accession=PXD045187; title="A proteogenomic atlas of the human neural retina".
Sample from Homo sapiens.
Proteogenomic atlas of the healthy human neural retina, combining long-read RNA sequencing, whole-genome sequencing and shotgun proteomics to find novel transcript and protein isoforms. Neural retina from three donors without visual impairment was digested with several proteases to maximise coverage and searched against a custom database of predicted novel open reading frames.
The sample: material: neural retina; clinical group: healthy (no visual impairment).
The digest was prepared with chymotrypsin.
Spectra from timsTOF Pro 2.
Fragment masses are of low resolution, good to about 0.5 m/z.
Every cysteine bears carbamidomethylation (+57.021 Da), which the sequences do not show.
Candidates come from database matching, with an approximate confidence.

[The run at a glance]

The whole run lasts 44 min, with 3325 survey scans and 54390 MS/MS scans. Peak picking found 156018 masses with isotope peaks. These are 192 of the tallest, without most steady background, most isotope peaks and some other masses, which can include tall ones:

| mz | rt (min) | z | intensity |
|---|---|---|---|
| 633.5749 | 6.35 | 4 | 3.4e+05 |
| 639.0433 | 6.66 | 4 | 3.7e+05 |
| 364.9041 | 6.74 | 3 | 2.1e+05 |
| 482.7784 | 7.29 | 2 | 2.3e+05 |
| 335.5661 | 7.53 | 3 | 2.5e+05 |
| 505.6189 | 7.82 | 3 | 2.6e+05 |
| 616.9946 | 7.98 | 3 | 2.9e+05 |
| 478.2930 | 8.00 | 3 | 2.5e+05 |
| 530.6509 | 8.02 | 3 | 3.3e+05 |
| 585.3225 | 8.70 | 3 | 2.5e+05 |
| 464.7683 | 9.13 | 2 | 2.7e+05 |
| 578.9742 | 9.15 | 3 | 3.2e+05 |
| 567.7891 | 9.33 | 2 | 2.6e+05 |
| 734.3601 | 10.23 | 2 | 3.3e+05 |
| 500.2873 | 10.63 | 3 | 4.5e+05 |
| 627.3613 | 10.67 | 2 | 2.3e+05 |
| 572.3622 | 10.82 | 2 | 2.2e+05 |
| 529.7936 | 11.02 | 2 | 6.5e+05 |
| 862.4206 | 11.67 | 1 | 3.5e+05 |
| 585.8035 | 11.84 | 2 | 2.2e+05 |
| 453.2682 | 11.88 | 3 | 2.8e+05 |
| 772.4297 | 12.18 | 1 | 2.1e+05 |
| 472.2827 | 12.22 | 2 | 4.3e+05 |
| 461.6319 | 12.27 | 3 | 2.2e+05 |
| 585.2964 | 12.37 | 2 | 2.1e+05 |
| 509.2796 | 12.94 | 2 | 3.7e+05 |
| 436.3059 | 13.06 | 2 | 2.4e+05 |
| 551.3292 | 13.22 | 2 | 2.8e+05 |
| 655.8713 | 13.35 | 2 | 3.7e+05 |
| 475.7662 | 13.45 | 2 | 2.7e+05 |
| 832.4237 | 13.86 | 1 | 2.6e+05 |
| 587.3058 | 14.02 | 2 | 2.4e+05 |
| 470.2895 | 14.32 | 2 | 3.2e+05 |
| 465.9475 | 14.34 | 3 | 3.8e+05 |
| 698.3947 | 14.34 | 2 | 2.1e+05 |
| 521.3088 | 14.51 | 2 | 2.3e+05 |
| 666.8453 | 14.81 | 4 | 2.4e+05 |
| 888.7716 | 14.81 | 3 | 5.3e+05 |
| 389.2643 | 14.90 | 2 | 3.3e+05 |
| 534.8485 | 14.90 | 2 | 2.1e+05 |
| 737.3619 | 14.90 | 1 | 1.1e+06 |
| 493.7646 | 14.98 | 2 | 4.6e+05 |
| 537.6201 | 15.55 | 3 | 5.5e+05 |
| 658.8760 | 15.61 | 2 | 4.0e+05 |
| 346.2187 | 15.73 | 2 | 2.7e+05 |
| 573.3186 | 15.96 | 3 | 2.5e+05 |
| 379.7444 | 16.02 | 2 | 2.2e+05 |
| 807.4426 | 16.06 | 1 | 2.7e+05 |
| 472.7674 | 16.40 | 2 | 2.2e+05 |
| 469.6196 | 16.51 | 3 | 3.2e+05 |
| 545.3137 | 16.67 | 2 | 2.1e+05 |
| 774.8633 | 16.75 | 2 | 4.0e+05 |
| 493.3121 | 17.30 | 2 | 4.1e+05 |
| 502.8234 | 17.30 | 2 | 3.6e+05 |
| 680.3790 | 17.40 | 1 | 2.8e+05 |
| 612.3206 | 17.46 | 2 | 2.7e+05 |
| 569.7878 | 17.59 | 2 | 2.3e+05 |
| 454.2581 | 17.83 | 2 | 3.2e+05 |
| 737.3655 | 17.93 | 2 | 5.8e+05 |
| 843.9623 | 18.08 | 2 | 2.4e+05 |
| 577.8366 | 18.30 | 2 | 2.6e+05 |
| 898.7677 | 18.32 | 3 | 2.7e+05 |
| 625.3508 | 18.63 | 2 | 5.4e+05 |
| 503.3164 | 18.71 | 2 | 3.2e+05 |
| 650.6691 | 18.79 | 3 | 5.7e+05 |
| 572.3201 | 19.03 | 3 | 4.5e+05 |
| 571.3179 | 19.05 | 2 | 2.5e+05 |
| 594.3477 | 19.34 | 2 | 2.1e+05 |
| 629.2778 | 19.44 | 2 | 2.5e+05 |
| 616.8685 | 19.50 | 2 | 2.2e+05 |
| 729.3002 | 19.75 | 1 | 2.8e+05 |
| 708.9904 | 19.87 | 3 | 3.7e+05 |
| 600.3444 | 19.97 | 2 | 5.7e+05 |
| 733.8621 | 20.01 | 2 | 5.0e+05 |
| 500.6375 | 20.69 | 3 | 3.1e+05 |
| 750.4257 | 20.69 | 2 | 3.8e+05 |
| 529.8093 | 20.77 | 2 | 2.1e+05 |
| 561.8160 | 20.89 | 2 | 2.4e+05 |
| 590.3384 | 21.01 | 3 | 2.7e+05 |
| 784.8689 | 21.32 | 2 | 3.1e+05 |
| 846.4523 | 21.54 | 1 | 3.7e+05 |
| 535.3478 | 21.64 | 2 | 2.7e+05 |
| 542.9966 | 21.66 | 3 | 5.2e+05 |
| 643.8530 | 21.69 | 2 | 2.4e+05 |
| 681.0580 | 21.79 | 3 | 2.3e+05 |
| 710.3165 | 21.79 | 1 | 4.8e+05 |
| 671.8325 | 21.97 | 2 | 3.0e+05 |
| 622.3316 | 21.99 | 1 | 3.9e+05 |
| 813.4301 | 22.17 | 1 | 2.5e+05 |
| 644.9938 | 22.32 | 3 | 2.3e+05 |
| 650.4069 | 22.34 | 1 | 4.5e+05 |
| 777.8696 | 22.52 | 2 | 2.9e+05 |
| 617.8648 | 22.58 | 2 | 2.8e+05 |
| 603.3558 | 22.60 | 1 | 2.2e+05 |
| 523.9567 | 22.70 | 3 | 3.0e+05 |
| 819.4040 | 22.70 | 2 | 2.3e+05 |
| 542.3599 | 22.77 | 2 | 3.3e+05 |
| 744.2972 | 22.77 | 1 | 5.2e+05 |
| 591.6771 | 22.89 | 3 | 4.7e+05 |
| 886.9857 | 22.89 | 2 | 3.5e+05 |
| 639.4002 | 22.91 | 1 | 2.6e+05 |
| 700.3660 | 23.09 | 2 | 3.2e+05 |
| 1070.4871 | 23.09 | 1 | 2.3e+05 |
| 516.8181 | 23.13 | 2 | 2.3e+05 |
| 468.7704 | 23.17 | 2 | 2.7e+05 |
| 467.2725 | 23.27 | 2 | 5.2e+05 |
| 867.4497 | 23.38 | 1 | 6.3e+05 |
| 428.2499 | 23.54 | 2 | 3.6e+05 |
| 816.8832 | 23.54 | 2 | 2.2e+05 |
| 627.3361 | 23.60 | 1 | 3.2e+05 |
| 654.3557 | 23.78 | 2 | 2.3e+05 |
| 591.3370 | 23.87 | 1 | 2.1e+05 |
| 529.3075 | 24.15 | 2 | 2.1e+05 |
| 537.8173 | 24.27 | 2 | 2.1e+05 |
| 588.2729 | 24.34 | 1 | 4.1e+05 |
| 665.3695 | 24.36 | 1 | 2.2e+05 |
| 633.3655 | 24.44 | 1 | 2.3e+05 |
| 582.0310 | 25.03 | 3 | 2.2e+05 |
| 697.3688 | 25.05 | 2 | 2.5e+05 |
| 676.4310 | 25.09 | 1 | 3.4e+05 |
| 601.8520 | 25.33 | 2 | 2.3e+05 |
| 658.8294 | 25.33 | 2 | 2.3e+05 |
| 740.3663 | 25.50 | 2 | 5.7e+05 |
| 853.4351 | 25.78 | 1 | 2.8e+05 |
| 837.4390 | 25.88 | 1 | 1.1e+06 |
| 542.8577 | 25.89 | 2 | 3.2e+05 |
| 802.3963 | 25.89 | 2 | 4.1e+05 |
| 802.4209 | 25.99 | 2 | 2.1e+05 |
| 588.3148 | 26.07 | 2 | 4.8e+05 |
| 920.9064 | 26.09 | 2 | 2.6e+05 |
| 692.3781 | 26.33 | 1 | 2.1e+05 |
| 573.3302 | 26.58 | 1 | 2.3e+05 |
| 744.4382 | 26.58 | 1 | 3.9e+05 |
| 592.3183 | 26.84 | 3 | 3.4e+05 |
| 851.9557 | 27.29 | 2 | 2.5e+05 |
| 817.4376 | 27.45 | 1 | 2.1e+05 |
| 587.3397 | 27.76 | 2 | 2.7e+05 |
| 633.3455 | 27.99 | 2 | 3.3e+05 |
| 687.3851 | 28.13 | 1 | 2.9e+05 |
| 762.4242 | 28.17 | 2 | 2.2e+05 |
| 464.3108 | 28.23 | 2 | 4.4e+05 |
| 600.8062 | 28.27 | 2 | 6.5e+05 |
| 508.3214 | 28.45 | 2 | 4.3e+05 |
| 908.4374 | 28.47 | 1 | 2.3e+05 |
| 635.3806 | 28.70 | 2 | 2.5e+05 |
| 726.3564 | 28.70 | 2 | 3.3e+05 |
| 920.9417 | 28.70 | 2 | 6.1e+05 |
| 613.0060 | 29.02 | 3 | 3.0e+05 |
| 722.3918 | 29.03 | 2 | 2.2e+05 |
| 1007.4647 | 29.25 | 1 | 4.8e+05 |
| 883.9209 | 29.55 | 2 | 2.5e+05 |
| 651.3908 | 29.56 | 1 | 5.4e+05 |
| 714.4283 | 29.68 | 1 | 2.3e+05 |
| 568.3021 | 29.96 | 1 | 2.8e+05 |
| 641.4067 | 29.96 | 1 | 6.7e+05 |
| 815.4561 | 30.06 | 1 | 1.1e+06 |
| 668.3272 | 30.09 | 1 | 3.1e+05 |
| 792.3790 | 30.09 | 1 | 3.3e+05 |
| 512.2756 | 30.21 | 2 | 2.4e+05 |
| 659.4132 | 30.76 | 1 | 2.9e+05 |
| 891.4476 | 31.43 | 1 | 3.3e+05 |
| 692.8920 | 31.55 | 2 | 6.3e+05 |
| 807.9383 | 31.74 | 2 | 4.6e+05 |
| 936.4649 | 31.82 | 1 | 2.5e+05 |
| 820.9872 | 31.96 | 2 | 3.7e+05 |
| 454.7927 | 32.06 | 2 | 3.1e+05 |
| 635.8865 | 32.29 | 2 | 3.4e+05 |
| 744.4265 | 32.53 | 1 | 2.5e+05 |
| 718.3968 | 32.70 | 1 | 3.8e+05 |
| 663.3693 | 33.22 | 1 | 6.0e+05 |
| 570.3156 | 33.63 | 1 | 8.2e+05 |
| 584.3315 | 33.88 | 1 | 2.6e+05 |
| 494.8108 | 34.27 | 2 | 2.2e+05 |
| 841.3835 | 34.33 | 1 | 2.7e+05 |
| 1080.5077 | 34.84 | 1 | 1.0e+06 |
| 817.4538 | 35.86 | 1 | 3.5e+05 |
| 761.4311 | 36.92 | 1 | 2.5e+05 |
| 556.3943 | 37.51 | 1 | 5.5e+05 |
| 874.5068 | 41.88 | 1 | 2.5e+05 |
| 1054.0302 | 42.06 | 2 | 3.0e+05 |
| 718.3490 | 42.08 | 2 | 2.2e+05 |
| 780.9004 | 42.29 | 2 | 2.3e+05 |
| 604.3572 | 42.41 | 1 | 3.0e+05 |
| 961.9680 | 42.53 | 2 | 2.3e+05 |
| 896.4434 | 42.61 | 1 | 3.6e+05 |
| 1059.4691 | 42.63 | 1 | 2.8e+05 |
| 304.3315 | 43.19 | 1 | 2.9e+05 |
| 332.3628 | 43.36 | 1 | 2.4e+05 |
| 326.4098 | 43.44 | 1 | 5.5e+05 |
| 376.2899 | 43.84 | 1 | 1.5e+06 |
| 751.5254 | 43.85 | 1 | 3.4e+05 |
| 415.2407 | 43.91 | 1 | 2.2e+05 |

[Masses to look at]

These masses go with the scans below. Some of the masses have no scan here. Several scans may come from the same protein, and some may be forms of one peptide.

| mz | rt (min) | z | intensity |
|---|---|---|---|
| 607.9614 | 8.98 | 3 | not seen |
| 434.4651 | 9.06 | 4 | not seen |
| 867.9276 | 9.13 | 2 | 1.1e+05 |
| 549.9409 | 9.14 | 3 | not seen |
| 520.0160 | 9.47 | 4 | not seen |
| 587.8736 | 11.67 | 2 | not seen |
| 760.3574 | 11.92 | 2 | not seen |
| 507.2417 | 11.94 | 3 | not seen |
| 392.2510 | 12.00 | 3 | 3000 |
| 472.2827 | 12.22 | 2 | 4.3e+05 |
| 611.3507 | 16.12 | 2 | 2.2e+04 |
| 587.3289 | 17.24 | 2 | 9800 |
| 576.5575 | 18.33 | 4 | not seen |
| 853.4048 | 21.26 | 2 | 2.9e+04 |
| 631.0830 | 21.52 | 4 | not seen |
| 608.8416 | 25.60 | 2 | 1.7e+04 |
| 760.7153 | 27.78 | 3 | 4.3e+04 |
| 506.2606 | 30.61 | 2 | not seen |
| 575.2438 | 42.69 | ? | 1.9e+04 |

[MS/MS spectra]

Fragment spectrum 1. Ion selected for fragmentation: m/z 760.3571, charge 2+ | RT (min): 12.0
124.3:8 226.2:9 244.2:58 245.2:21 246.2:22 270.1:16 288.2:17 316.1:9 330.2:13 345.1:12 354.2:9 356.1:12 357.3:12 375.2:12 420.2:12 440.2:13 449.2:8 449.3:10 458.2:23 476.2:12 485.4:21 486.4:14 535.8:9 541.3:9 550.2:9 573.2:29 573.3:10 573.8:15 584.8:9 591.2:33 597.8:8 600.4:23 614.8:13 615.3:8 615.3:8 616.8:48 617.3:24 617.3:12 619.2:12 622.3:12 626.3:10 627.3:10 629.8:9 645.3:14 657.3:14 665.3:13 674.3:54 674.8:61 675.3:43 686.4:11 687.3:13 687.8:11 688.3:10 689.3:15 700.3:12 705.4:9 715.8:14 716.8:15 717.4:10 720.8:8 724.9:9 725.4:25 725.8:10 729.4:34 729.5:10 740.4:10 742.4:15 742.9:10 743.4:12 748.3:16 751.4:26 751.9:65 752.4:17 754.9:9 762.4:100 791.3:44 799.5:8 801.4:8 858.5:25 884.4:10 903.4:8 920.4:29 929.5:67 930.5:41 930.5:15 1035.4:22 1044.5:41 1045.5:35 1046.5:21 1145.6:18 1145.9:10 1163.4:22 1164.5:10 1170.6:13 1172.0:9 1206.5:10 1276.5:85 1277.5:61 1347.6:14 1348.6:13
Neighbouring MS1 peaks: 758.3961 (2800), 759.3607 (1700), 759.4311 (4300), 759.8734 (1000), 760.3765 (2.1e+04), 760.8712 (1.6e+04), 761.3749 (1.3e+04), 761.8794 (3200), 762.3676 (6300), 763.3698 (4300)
Peptide call: ATDSTDAEEDKIPK
Assignment confidence: 0.99
Assigned peaks: y2-18 (226.2), y2 (244.2), b3-18 (270.1), b3 (288.2), y3 (357.3), b4 (375.2), b5-18 (458.2), b5 (476.2), y4 (485.4), b6-18 (573.2), b6 (591.2), y5 (600.4), y11^2 (616.8), y12^2 (674.3), y13^2 (724.9), y6 (729.4), parent-18^2 (751.4), b8 (791.3), y7 (858.5), b9 (920.4), y8 (929.5), y8 isotope (930.5), b10 (1035.4), y9 (1044.5), y9 isotope (1045.5), y10 (1145.6), b11 (1163.4), b11 isotope (1164.5), b12 (1276.5), b12 isotope (1277.5), y12 (1347.6), y12 isotope (1348.6)

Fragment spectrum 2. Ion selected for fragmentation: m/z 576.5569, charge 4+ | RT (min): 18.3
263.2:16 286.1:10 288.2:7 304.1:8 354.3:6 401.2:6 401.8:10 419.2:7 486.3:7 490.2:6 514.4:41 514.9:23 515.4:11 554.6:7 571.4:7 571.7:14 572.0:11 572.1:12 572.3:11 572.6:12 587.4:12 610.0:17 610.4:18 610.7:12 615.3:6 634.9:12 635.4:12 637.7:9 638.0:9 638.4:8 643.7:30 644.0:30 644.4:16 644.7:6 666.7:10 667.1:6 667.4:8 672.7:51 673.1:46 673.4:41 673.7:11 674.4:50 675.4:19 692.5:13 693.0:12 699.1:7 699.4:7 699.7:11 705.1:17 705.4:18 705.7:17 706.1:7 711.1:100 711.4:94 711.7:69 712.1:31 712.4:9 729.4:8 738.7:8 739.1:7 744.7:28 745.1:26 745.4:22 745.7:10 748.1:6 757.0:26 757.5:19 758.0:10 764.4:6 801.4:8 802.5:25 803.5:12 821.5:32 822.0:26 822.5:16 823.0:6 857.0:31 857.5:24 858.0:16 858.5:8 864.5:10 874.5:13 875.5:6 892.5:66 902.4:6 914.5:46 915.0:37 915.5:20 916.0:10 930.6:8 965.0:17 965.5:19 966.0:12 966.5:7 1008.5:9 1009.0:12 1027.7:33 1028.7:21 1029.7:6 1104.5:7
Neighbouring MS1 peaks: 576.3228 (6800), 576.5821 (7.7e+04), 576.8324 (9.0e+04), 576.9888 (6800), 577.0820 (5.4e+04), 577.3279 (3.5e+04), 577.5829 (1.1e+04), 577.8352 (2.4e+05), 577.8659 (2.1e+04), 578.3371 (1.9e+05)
Relative to scan 1, the neutral mass is about 783.50 Da heavier. Recurring here: that scan's b3. Moved by the same mass, divided by the ion's charge: scan 1's y2 to 1027.7 (y9 here), y11^2 to 1008.5 (y18^2 here).
Peptide call: ATDSTDAEEDKIPKKSSVRLL
Assignment confidence: 0.99
Assigned peaks: b3 (288.2), y3 (401.2), y9^2 (514.4), y5 (587.4), y11^2 (634.9), y17^3 (644.0), y18^3 (672.7), y6 (674.4), y6 isotope (675.4), y12^2 (692.5), y19^3 (711.1), y13^2 (757.0), y7 (802.5), y7 isotope (803.5), y14^2 (821.5), y15^2 (857.0), y16^2 (914.5), y8 (930.6), y17^2 (965.0), y18^2 (1008.5), y9 (1027.7), y9 isotope (1028.7)

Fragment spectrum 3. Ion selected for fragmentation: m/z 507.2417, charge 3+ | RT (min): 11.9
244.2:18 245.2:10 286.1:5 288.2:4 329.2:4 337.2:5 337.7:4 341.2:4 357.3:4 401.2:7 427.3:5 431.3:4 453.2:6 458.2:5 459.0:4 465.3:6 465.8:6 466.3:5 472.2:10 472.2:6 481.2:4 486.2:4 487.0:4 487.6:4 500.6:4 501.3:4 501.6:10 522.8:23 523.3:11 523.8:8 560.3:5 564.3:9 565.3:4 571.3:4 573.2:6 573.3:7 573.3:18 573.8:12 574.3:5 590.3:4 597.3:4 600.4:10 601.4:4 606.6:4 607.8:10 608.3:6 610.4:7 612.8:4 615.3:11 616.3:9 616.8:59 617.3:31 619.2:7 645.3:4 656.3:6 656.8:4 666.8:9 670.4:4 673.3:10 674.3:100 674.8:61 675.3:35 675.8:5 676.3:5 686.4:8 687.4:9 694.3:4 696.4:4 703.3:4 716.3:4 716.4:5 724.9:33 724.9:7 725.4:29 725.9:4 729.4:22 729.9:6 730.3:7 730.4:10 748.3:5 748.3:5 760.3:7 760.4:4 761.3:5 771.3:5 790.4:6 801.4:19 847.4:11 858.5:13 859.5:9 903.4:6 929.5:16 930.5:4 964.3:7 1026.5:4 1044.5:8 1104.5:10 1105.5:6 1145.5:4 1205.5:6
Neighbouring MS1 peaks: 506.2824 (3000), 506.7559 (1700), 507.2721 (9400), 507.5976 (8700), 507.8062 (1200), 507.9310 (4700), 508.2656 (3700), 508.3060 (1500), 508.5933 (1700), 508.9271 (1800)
Same neutral mass as scan 1, in a different charge state and at about the same time. Recurring here: that scan's y6, y7, y8, y9, y10, y11^2, y12^2 and y13^2.
Peptide call: ATDSTDAEEDKIPK
Assignment confidence: 0.99
Assigned peaks: y2 (244.2), b3 (288.2), y3 (357.3), b5-18 (458.2), y8^2 (465.3), parent-18^3 (501.6), y9^2 (522.8), y10-18^2 (564.3), y5 (600.4), y5 isotope (601.4), y11-18^2 (607.8), y11^2 (616.8), y12^2 (674.3), b13^2 (687.4), y13^2 (724.9), y6 (729.4), y7 (858.5), y7 isotope (859.5), y8 (929.5), y8 isotope (930.5), y9 (1044.5), y10 (1145.5)

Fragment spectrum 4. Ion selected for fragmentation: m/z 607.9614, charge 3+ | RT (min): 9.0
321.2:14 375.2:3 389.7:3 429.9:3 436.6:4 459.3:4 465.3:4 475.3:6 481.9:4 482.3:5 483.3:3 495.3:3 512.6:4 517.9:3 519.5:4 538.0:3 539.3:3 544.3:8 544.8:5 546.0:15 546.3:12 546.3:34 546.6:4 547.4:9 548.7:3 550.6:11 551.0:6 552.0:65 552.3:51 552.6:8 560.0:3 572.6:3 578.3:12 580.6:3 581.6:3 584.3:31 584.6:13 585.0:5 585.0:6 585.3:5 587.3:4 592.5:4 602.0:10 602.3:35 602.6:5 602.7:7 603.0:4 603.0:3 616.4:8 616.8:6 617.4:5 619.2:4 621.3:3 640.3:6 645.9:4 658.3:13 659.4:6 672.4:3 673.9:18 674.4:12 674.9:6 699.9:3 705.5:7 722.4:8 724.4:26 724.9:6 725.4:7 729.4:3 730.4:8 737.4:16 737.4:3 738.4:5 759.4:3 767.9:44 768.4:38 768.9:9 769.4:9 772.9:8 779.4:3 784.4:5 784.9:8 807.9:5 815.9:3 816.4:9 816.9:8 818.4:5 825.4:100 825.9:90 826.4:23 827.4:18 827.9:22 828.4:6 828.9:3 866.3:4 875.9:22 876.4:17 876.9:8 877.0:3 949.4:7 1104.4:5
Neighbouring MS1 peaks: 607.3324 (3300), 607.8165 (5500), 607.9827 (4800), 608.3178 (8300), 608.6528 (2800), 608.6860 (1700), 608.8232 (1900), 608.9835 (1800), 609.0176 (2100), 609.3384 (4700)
Against scan 3, this peptide measures about 302.16 Da heavier. Shifted by that mass, divided by the ion's charge: that scan's y2 to 546.3 (y5 here), y8^2 to 616.4 (y11^2 here), y9^2 to 673.9 (y12^2 here), y11^2 to 767.9 (y14^2 here), y12^2 to 825.4 (y15^2 here).
Peptide call: ATDSTDAEEDKIPKKSS
Assignment confidence: 0.99
Assigned peaks: y3 (321.2), b4 (375.2), b15^3 (544.3), y5 (546.3), y15^3 (550.6), y16^3 (584.3), parent-18^3 (602.3), y11^2 (616.4), y12^2 (673.9), y13^2 (724.4), y14^2 (767.9), y15-18^2 (816.4), y15^2 (825.4), y16^2 (875.9)

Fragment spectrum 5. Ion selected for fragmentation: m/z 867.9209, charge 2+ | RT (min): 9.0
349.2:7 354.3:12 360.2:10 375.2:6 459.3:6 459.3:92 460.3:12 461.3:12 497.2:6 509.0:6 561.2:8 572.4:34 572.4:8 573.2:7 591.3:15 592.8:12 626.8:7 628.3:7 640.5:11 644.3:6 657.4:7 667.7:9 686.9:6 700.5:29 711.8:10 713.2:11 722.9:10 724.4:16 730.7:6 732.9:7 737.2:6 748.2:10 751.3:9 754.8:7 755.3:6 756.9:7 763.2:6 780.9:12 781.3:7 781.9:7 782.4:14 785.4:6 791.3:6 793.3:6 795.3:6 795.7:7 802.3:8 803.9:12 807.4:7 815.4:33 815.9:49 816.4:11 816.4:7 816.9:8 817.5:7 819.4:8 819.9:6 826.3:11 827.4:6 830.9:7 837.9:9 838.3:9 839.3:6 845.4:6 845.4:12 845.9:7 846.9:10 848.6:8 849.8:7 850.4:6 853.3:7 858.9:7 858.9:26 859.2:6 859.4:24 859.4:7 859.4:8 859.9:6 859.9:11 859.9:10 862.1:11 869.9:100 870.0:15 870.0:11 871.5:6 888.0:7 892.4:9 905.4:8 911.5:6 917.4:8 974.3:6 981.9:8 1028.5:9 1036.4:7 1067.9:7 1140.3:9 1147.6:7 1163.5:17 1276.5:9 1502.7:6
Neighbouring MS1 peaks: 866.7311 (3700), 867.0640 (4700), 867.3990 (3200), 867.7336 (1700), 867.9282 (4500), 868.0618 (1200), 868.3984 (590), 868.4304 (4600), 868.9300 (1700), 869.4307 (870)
Compared with scan 4, the neutral mass is about 87.04 Da lighter. The peaks in common include that scan's b4. Shifted by that mass, divided by the ion's charge: scan 4's y5 to 459.3 (y4 here), y14^2 to 724.4 (y13^2 here).
Peptide call: ATDSTDAEEDKIPKKS
Assignment confidence: 0.99
Assigned peaks: b4 (375.2), y4 (459.3), y4 isotope (460.3), y5 (572.4), b6 (591.3), b7-18 (644.3), y6 (700.5), y13^2 (724.4), b8 (791.3), y7 or b15^2 (815.4), parent-18^2 (858.9), a9 (892.4), b11 (1163.5), b12 (1276.5)

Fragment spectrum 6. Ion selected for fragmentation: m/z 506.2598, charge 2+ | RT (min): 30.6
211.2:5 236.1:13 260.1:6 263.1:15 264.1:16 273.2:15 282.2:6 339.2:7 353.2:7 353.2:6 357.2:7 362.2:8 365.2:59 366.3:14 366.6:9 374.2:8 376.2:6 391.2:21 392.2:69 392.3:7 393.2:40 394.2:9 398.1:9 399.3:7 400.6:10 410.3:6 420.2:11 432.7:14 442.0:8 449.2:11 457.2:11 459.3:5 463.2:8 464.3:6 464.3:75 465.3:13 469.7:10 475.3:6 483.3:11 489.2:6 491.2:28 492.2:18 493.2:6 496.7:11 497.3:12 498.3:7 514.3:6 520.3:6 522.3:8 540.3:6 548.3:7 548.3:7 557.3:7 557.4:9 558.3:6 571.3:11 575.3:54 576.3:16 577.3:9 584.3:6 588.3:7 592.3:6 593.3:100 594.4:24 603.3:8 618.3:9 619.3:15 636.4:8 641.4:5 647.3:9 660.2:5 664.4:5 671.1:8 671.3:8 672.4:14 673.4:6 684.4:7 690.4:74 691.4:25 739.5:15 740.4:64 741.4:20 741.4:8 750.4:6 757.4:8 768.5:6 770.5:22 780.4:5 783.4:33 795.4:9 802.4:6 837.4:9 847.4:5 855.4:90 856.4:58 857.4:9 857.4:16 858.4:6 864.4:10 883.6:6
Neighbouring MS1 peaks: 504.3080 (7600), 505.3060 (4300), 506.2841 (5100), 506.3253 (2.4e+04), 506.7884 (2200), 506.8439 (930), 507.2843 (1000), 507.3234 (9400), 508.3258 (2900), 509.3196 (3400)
Peptide call: GVDFEVKAF
Assignment confidence: 0.99
Assigned peaks: y3 (365.2), y3 isotope (366.3), a4 (391.2), y4 (464.3), y4 isotope (465.3), parent-18^2 (497.3), a5 (520.3), b5 (548.3), y5 (593.3), y5 isotope (594.4), a6 (619.3), b6 (647.3), y6 (740.4), y6 isotope (741.4), b7-18 (757.4), y7-18 (837.4), y7 (855.4), y7 isotope (856.4)

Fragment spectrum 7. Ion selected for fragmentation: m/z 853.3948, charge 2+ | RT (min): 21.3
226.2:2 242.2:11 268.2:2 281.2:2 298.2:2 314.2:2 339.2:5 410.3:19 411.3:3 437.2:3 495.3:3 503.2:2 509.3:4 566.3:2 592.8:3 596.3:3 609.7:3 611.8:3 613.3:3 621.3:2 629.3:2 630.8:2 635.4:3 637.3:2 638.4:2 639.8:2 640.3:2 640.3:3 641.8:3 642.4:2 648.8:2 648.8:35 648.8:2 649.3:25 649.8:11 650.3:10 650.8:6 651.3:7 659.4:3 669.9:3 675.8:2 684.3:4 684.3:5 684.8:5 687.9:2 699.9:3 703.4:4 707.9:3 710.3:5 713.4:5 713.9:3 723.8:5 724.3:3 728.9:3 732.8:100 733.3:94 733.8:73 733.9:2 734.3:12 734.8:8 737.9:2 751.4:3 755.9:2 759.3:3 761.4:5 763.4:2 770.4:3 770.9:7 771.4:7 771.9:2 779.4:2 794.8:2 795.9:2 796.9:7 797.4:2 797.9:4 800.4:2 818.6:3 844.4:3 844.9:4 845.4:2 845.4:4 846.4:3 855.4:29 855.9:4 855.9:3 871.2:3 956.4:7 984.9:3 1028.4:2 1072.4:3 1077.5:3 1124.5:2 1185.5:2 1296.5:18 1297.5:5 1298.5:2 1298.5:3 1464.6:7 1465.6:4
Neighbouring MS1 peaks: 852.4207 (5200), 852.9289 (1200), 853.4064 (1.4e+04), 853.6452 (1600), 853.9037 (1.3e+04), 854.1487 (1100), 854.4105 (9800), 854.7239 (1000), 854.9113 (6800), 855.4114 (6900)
Peptide call: LQPAPQDSGKSCGVDF
Assignment confidence: 0.99
Assigned peaks: b2 (242.2), y2 (281.2), b3 (339.2), b4 (410.3), b4 isotope (411.3), y4 (437.2), b6 (635.4), y12^2 (648.8), y6 (684.3), y14^2 (732.8), y9 (956.4), y12 (1296.5), y12 isotope (1297.5), y14 (1464.6), y14 isotope (1465.6)

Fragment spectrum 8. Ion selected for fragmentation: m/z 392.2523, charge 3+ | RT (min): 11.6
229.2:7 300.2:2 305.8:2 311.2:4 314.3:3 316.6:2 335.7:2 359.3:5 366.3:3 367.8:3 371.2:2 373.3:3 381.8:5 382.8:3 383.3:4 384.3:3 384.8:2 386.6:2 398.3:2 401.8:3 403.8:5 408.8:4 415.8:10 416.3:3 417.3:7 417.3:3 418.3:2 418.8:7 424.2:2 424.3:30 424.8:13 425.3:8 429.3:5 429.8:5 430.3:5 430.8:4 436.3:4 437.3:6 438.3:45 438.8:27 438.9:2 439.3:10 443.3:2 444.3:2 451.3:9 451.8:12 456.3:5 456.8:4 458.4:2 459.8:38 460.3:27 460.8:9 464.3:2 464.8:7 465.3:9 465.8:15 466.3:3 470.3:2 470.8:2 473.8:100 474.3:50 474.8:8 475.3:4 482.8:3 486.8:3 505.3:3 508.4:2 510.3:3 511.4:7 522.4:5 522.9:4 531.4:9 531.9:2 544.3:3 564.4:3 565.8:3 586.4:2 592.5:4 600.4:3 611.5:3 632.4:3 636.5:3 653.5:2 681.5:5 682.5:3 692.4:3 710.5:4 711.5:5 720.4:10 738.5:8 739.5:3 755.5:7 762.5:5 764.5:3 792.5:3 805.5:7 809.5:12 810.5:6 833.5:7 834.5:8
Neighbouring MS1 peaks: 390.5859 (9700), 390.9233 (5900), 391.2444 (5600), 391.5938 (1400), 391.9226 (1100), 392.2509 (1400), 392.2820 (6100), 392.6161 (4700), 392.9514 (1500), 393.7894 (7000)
Peptide call: LIRKVQHAPL
Assignment confidence: 0.99
Assigned peaks: y2 (229.2), y3 (300.2), b3 (383.3), y4 (437.3), b7^2 (438.3), b8^2 (473.8), b4 (511.4), y9^2 (531.4), b6-18 (720.4), b6 (738.5), b6 isotope (739.5), y7 (792.5)

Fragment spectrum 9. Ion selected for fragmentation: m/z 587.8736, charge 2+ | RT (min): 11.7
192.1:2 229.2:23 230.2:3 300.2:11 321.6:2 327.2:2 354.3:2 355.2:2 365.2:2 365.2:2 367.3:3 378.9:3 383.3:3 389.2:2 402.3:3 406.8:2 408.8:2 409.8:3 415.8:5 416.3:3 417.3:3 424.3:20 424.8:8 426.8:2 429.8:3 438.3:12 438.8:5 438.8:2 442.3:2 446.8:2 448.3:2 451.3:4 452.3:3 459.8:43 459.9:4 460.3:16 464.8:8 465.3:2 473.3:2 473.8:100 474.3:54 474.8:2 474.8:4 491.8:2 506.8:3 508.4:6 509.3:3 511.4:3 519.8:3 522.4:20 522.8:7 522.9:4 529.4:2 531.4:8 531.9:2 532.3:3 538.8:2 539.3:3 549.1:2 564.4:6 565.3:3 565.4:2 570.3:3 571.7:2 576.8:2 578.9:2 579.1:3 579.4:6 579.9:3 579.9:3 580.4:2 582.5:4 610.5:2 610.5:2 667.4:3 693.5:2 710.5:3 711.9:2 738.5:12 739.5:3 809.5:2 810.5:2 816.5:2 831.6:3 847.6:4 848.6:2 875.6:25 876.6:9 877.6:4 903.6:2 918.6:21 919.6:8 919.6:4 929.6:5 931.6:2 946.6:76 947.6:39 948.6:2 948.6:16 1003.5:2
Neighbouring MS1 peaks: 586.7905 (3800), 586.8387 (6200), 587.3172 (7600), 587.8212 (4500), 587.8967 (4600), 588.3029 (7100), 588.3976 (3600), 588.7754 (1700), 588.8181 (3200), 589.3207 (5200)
Same neutral mass as scan 8, in a different charge state and at about the same time. Shared peaks include scan 8's b3, b4, b6, b7^2, b8^2, y2 and y3.
Peptide call: LIRKVQHAPL
Assignment confidence: 0.99
Assigned peaks: y2 (229.2), y3 (300.2), a3 (355.2), b3-18 (365.2), b3 (383.3), b7^2 (438.3), b8-18^2 (464.8), b8^2 (473.8), b4 (511.4), b9^2 (522.4), a5 (582.5), b5 (610.5), b6 (738.5), b6 isotope (739.5), b7 (875.6), b7 isotope (876.6), a8 (918.6), b8-17 (929.6), b8 (946.6), b8 isotope (947.6), y8 (948.6)

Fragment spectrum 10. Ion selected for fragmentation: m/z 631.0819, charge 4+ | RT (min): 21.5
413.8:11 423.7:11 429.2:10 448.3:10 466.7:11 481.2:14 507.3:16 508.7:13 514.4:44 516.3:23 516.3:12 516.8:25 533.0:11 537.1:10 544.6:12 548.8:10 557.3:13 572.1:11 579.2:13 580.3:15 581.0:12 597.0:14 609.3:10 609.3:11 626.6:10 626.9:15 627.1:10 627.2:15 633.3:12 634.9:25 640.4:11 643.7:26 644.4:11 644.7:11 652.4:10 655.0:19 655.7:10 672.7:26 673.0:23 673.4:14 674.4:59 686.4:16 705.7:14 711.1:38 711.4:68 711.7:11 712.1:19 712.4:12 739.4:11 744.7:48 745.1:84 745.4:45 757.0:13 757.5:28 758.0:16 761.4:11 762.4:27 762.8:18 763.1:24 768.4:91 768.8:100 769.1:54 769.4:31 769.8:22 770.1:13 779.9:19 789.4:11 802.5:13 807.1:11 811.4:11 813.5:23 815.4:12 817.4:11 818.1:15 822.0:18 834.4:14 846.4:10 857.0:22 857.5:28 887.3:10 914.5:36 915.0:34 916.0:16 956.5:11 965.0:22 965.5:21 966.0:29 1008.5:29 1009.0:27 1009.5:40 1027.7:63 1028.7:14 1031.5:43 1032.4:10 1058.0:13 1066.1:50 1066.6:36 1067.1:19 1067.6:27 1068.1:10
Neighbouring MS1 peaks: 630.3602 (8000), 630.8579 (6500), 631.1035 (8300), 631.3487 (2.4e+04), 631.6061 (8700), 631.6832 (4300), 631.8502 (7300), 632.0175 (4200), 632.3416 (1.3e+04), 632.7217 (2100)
Relative to scan 2, this peptide measures about 218.10 Da heavier. The peaks in common include that scan's y9^2, y11^2, y13^2, y15^2, y16^2, y17^2, y18^2 and y19^3. Shifted by that mass, divided by the ion's charge: scan 2's y18^3 to 745.1 (y20^3 here).
Peptide call: AFATDSTDAEEDKIPKKSSVRLL
Assignment confidence: 0.99
Assigned peaks: y9^2 (514.4), y11^2 (634.9), y6 (674.4), y19^3 (711.4), y20^3 (745.1), y13^2 (757.0), y21^3 (768.8), y7 (802.5), y15^2 (857.0), y16^2 (914.5), y17^2 (965.0), y18^2 (1008.5), b10 (1009.5), y9 (1027.7), y9 isotope (1028.7), y19^2 (1066.1)

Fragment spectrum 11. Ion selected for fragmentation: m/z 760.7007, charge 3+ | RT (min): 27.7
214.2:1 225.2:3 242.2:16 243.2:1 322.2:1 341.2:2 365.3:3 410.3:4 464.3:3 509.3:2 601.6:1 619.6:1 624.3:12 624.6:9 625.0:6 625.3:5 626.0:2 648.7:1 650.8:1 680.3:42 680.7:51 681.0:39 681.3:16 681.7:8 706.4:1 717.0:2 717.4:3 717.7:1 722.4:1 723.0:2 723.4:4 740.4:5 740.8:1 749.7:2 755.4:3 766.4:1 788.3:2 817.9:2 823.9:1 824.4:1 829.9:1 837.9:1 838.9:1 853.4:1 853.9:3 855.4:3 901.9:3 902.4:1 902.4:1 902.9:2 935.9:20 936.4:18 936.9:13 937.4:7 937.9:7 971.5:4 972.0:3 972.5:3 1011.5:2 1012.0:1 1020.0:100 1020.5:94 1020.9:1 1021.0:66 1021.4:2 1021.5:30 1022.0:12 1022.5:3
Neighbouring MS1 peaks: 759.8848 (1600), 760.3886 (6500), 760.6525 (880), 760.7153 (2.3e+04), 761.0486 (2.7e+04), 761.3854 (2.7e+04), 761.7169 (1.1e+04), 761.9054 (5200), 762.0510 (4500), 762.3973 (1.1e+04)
Against scan 7, this peptide measures about 574.31 Da heavier. Recurring here: scan 7's b2 and b4. Moved by the same mass, divided by the ion's charge: that scan's y2 to 855.4 (y7 here), y12^2 to 935.9 (y17^2 here), y14^2 to 1020.0 (y19^2 here).
Peptide call: LQPAPQDSGKSCGVDFEVKAF
Assignment confidence: 0.99
Assigned peaks: b2-17 (225.2), b2 (242.2), y3 (365.3), b4 (410.3), y4 (464.3), y17^3 (624.3), y19^3 (680.7), y6 (740.4), y7 (855.4), y17^2 (935.9), y18^2 (971.5), y19^2 (1020.0)

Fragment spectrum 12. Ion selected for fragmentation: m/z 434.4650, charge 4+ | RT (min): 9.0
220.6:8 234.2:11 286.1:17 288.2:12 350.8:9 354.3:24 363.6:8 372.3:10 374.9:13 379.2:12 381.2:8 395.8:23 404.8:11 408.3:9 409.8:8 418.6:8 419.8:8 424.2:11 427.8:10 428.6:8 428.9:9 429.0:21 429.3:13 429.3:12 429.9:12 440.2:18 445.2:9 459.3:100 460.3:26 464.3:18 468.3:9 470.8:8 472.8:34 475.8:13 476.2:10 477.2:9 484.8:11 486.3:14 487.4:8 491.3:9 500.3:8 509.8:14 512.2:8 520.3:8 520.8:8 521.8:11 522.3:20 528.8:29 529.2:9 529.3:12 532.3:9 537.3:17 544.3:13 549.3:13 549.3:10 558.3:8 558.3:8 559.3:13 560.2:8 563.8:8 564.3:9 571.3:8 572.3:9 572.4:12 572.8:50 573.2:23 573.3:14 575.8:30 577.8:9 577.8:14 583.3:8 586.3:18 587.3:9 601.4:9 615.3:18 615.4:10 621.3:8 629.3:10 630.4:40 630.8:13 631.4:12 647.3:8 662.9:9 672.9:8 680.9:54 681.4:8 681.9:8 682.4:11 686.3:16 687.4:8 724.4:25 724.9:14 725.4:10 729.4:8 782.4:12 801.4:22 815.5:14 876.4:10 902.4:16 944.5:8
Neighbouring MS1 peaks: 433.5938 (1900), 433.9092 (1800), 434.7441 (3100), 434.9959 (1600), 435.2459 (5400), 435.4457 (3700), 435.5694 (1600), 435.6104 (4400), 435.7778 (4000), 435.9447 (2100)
The same neutral mass as scan 5, at another charge and at about the same time. The peaks in common include scan 5's y4, y5 and y13^2.
Peptide call: ATDSTDAEEDKIPKKS
Assignment confidence: 0.99
Assigned peaks: y2 (234.2), b3 (288.2), y4 (459.3), y4 isotope (460.3), y8^2 (472.8), b5 (476.2), y9^2 (537.3), y10-18^2 (563.8), y5 (572.4), y10^2 (572.8), y11^2 (630.4), y12^2 (680.9), y13^2 (724.4), y7 or b15^2 (815.5), y8 (944.5)

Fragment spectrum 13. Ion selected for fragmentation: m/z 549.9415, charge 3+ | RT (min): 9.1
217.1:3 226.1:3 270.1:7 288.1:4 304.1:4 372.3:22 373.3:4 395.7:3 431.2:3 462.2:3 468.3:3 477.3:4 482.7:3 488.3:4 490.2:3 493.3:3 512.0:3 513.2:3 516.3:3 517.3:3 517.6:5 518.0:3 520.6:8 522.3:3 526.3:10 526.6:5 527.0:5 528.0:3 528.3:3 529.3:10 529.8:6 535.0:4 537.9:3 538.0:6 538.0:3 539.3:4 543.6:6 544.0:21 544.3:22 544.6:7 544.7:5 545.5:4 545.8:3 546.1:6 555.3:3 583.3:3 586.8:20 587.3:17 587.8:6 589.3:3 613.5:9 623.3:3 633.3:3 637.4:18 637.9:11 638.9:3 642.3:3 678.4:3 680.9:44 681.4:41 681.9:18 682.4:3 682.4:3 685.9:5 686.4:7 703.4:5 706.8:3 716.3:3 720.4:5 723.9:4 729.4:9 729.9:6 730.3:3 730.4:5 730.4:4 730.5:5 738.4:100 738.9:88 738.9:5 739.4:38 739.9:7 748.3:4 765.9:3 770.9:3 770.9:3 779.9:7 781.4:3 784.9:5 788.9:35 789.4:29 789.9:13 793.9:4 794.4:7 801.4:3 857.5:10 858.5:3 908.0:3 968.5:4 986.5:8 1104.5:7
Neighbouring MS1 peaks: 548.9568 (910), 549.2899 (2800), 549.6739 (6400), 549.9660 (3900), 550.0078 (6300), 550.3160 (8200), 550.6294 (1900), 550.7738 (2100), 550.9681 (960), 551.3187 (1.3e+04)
Relative to scan 5, this peptide measures about 87.02 Da lighter. Moved by the same mass, divided by the ion's charge: that scan's b4 to 288.1 (b3 here), y4 to 372.3 (y3 here), y6 to 613.5 (y5 here), y13^2 to 680.9 (y12^2 here).
Peptide call: ATDSTDAEEDKIPKK
Assignment confidence: 0.99
Assigned peaks: b3 (288.1), y3 (372.3), y3 isotope (373.3), y14^3 (526.3), y9^2 (529.3), parent-18^3 (544.3), y10^2 (586.8), y5 (613.5), y11^2 (637.4), y12^2 (680.9), y13-18^2 (729.4), y13^2 (738.4), y14^2 (788.9), y7 (857.5), y7 isotope (858.5), y8 (986.5)

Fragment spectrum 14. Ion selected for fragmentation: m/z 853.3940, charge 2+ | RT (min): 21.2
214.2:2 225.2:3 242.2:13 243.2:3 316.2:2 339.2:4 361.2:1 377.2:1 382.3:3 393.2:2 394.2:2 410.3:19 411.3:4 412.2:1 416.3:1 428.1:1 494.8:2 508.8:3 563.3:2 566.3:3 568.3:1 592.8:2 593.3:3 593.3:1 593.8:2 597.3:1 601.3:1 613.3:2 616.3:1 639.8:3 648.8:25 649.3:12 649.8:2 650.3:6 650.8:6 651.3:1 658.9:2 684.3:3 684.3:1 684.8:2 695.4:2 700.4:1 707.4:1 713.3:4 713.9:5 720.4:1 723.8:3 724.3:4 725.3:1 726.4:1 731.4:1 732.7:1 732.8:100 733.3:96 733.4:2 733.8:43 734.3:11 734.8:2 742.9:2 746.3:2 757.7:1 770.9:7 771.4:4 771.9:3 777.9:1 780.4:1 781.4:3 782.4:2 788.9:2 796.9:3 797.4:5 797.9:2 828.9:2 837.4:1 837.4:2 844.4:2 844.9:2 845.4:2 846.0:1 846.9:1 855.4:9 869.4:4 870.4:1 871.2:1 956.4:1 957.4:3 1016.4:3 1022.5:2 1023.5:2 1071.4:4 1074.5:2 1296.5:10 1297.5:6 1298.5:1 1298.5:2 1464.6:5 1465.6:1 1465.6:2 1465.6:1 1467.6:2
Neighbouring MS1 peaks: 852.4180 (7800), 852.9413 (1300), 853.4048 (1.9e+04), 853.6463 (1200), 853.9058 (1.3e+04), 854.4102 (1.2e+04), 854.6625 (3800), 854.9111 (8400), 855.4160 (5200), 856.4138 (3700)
The same precursor as scan 7 and at about the same time. The peaks in common include scan 7's b2, b3, b4, y6, y12, y12^2, y14 and y14^2.
Peptide call: LQPAPQDSGKSCGVDF
Assignment confidence: 0.99
Assigned peaks: b2-17 (225.2), b2 (242.2), b3 (339.2), a4 (382.3), b4-17 (393.2), b4 (410.3), b4 isotope (411.3), y12-18^2 (639.8), y12^2 (648.8), y6 (684.3), b14^2 (713.3), y14-18^2 (723.8), y14^2 (732.8), b15^2 (770.9), y15^2 (796.9), b8 (837.4), parent-18^2 (844.4), y8 (869.4), y8 isotope (870.4), y10 (1071.4), y12 (1296.5), y12 isotope (1297.5), y14 (1464.6), y14 isotope (1465.6)

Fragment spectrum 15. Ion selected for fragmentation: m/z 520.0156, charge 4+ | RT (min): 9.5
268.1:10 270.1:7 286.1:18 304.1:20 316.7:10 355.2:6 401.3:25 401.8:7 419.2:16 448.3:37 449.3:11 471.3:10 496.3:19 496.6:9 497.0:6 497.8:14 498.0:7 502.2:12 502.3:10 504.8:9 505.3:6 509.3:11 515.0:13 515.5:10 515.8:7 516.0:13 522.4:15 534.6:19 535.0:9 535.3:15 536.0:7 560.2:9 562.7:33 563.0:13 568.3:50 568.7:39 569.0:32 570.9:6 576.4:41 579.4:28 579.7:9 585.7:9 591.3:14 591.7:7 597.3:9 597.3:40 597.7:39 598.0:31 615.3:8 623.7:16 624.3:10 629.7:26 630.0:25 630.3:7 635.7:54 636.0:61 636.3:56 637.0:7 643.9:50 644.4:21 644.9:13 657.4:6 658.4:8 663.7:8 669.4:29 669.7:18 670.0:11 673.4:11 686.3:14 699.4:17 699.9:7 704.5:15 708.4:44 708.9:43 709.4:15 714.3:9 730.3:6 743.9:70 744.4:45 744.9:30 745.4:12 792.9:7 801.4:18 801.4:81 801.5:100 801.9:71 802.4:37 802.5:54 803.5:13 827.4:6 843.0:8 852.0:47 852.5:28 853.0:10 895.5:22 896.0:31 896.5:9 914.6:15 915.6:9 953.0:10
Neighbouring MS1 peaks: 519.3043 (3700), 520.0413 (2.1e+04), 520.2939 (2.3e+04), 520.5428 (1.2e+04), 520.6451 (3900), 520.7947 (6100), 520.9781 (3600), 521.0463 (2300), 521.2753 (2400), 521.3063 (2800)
Relative to scan 2, this peptide measures about 226.17 Da lighter. Shifted by that mass, divided by the ion's charge: scan 2's y6 to 448.3 (y4 here), y7 to 576.4 (y5 here), y8 to 704.5 (y6 here), y9 to 801.5 (y7 here), y12^2 to 579.4 (y10^2 here).
Peptide call: ATDSTDAEEDKIPKKSSVR
Assignment confidence: 0.99
Assigned peaks: b3-18 (270.1), y4 (448.3), y4 isotope (449.3), y15^3 (568.3), y5 (576.4), y10^2 (579.4), b6 (591.3), y16^3 (597.3), y17^3 (636.0), y11^2 (643.9), y6 (704.5), y12^2 (708.4), y13^2 (743.9), y7 (801.5), y15^2 (852.0), y16^2 (895.5), y8 (914.6), y8 isotope (915.6), y17^2 (953.0)

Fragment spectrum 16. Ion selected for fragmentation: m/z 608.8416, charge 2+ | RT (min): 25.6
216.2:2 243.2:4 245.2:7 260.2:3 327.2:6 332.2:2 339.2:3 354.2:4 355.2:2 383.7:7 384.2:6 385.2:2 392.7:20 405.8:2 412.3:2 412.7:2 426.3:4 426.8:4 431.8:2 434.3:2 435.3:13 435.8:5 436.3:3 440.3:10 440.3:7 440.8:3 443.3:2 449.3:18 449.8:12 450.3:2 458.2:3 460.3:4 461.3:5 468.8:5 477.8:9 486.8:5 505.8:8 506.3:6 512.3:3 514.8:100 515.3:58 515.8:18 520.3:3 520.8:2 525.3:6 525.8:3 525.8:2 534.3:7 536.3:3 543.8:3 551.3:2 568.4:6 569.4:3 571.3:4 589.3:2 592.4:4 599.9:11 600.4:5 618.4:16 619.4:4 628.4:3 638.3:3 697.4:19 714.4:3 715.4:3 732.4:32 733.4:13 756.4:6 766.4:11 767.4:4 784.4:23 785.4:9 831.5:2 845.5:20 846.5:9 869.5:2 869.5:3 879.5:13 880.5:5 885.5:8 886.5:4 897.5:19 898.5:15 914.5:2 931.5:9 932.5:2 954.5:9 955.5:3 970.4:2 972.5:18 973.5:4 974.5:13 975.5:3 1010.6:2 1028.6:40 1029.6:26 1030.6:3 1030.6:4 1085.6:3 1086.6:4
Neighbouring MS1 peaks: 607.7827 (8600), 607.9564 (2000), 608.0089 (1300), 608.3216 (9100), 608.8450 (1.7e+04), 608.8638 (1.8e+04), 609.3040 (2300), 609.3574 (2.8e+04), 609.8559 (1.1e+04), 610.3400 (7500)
Peptide call: STPTKLQESLL
Assignment confidence: 0.99
Assigned peaks: y2 (245.2), y3 (332.2), y4 (461.3), y9-18^2 (505.8), y9^2 (514.8), b5 (515.3), y5-18 (571.3), y5 (589.3), parent-18^2 (599.9), b6 (628.4), b7 (756.4), b8 (885.5), b8 isotope (886.5), y8-17 (914.5), y8 (931.5), y8 isotope (932.5), b9-18 (954.5), b9 (972.5), b9 isotope (973.5), y9-18 (1010.6), y9 (1028.6), y9 isotope (1029.6), b10 (1085.6)

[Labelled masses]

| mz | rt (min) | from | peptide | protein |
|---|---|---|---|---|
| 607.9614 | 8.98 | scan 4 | ATDSTDAEEDKIPKKSS | SAG |
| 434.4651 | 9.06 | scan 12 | ATDSTDAEEDKIPKKS | SAG |
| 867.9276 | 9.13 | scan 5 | ATDSTDAEEDKIPKKS | SAG |
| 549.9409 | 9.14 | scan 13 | ATDSTDAEEDKIPKK | SAG |
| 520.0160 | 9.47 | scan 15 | ATDSTDAEEDKIPKKSSVR | SAG |
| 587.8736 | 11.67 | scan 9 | LIRKVQHAPL | SAG |
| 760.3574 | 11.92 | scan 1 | ATDSTDAEEDKIPK | SAG |
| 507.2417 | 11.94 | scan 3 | ATDSTDAEEDKIPK | SAG |
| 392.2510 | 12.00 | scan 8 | LIRKVQHAPL | SAG |
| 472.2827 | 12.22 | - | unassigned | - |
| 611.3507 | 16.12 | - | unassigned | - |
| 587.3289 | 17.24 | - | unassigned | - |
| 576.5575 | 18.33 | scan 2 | ATDSTDAEEDKIPKKSSVRLL | SAG |
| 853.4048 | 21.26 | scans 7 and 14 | LQPAPQDSGKSCGVDF | SAG |
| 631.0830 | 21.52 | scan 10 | AFATDSTDAEEDKIPKKSSVRLL | SAG |
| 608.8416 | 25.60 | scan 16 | STPTKLQESLL | SAG |
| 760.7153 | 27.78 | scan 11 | LQPAPQDSGKSCGVDFEVKAF | SAG |
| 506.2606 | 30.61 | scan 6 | GVDFEVKAF | SAG |
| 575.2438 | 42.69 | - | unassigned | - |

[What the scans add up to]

- Scans 1, 2, 3, 4, 5, 6, 7, 8, 9, 10, 11, 12, 13, 14, 15 and 16: 12 peptides of S-arrestin (SAG, P10523). These scans cover residues 102-112 and 136-186 of its 405 residues.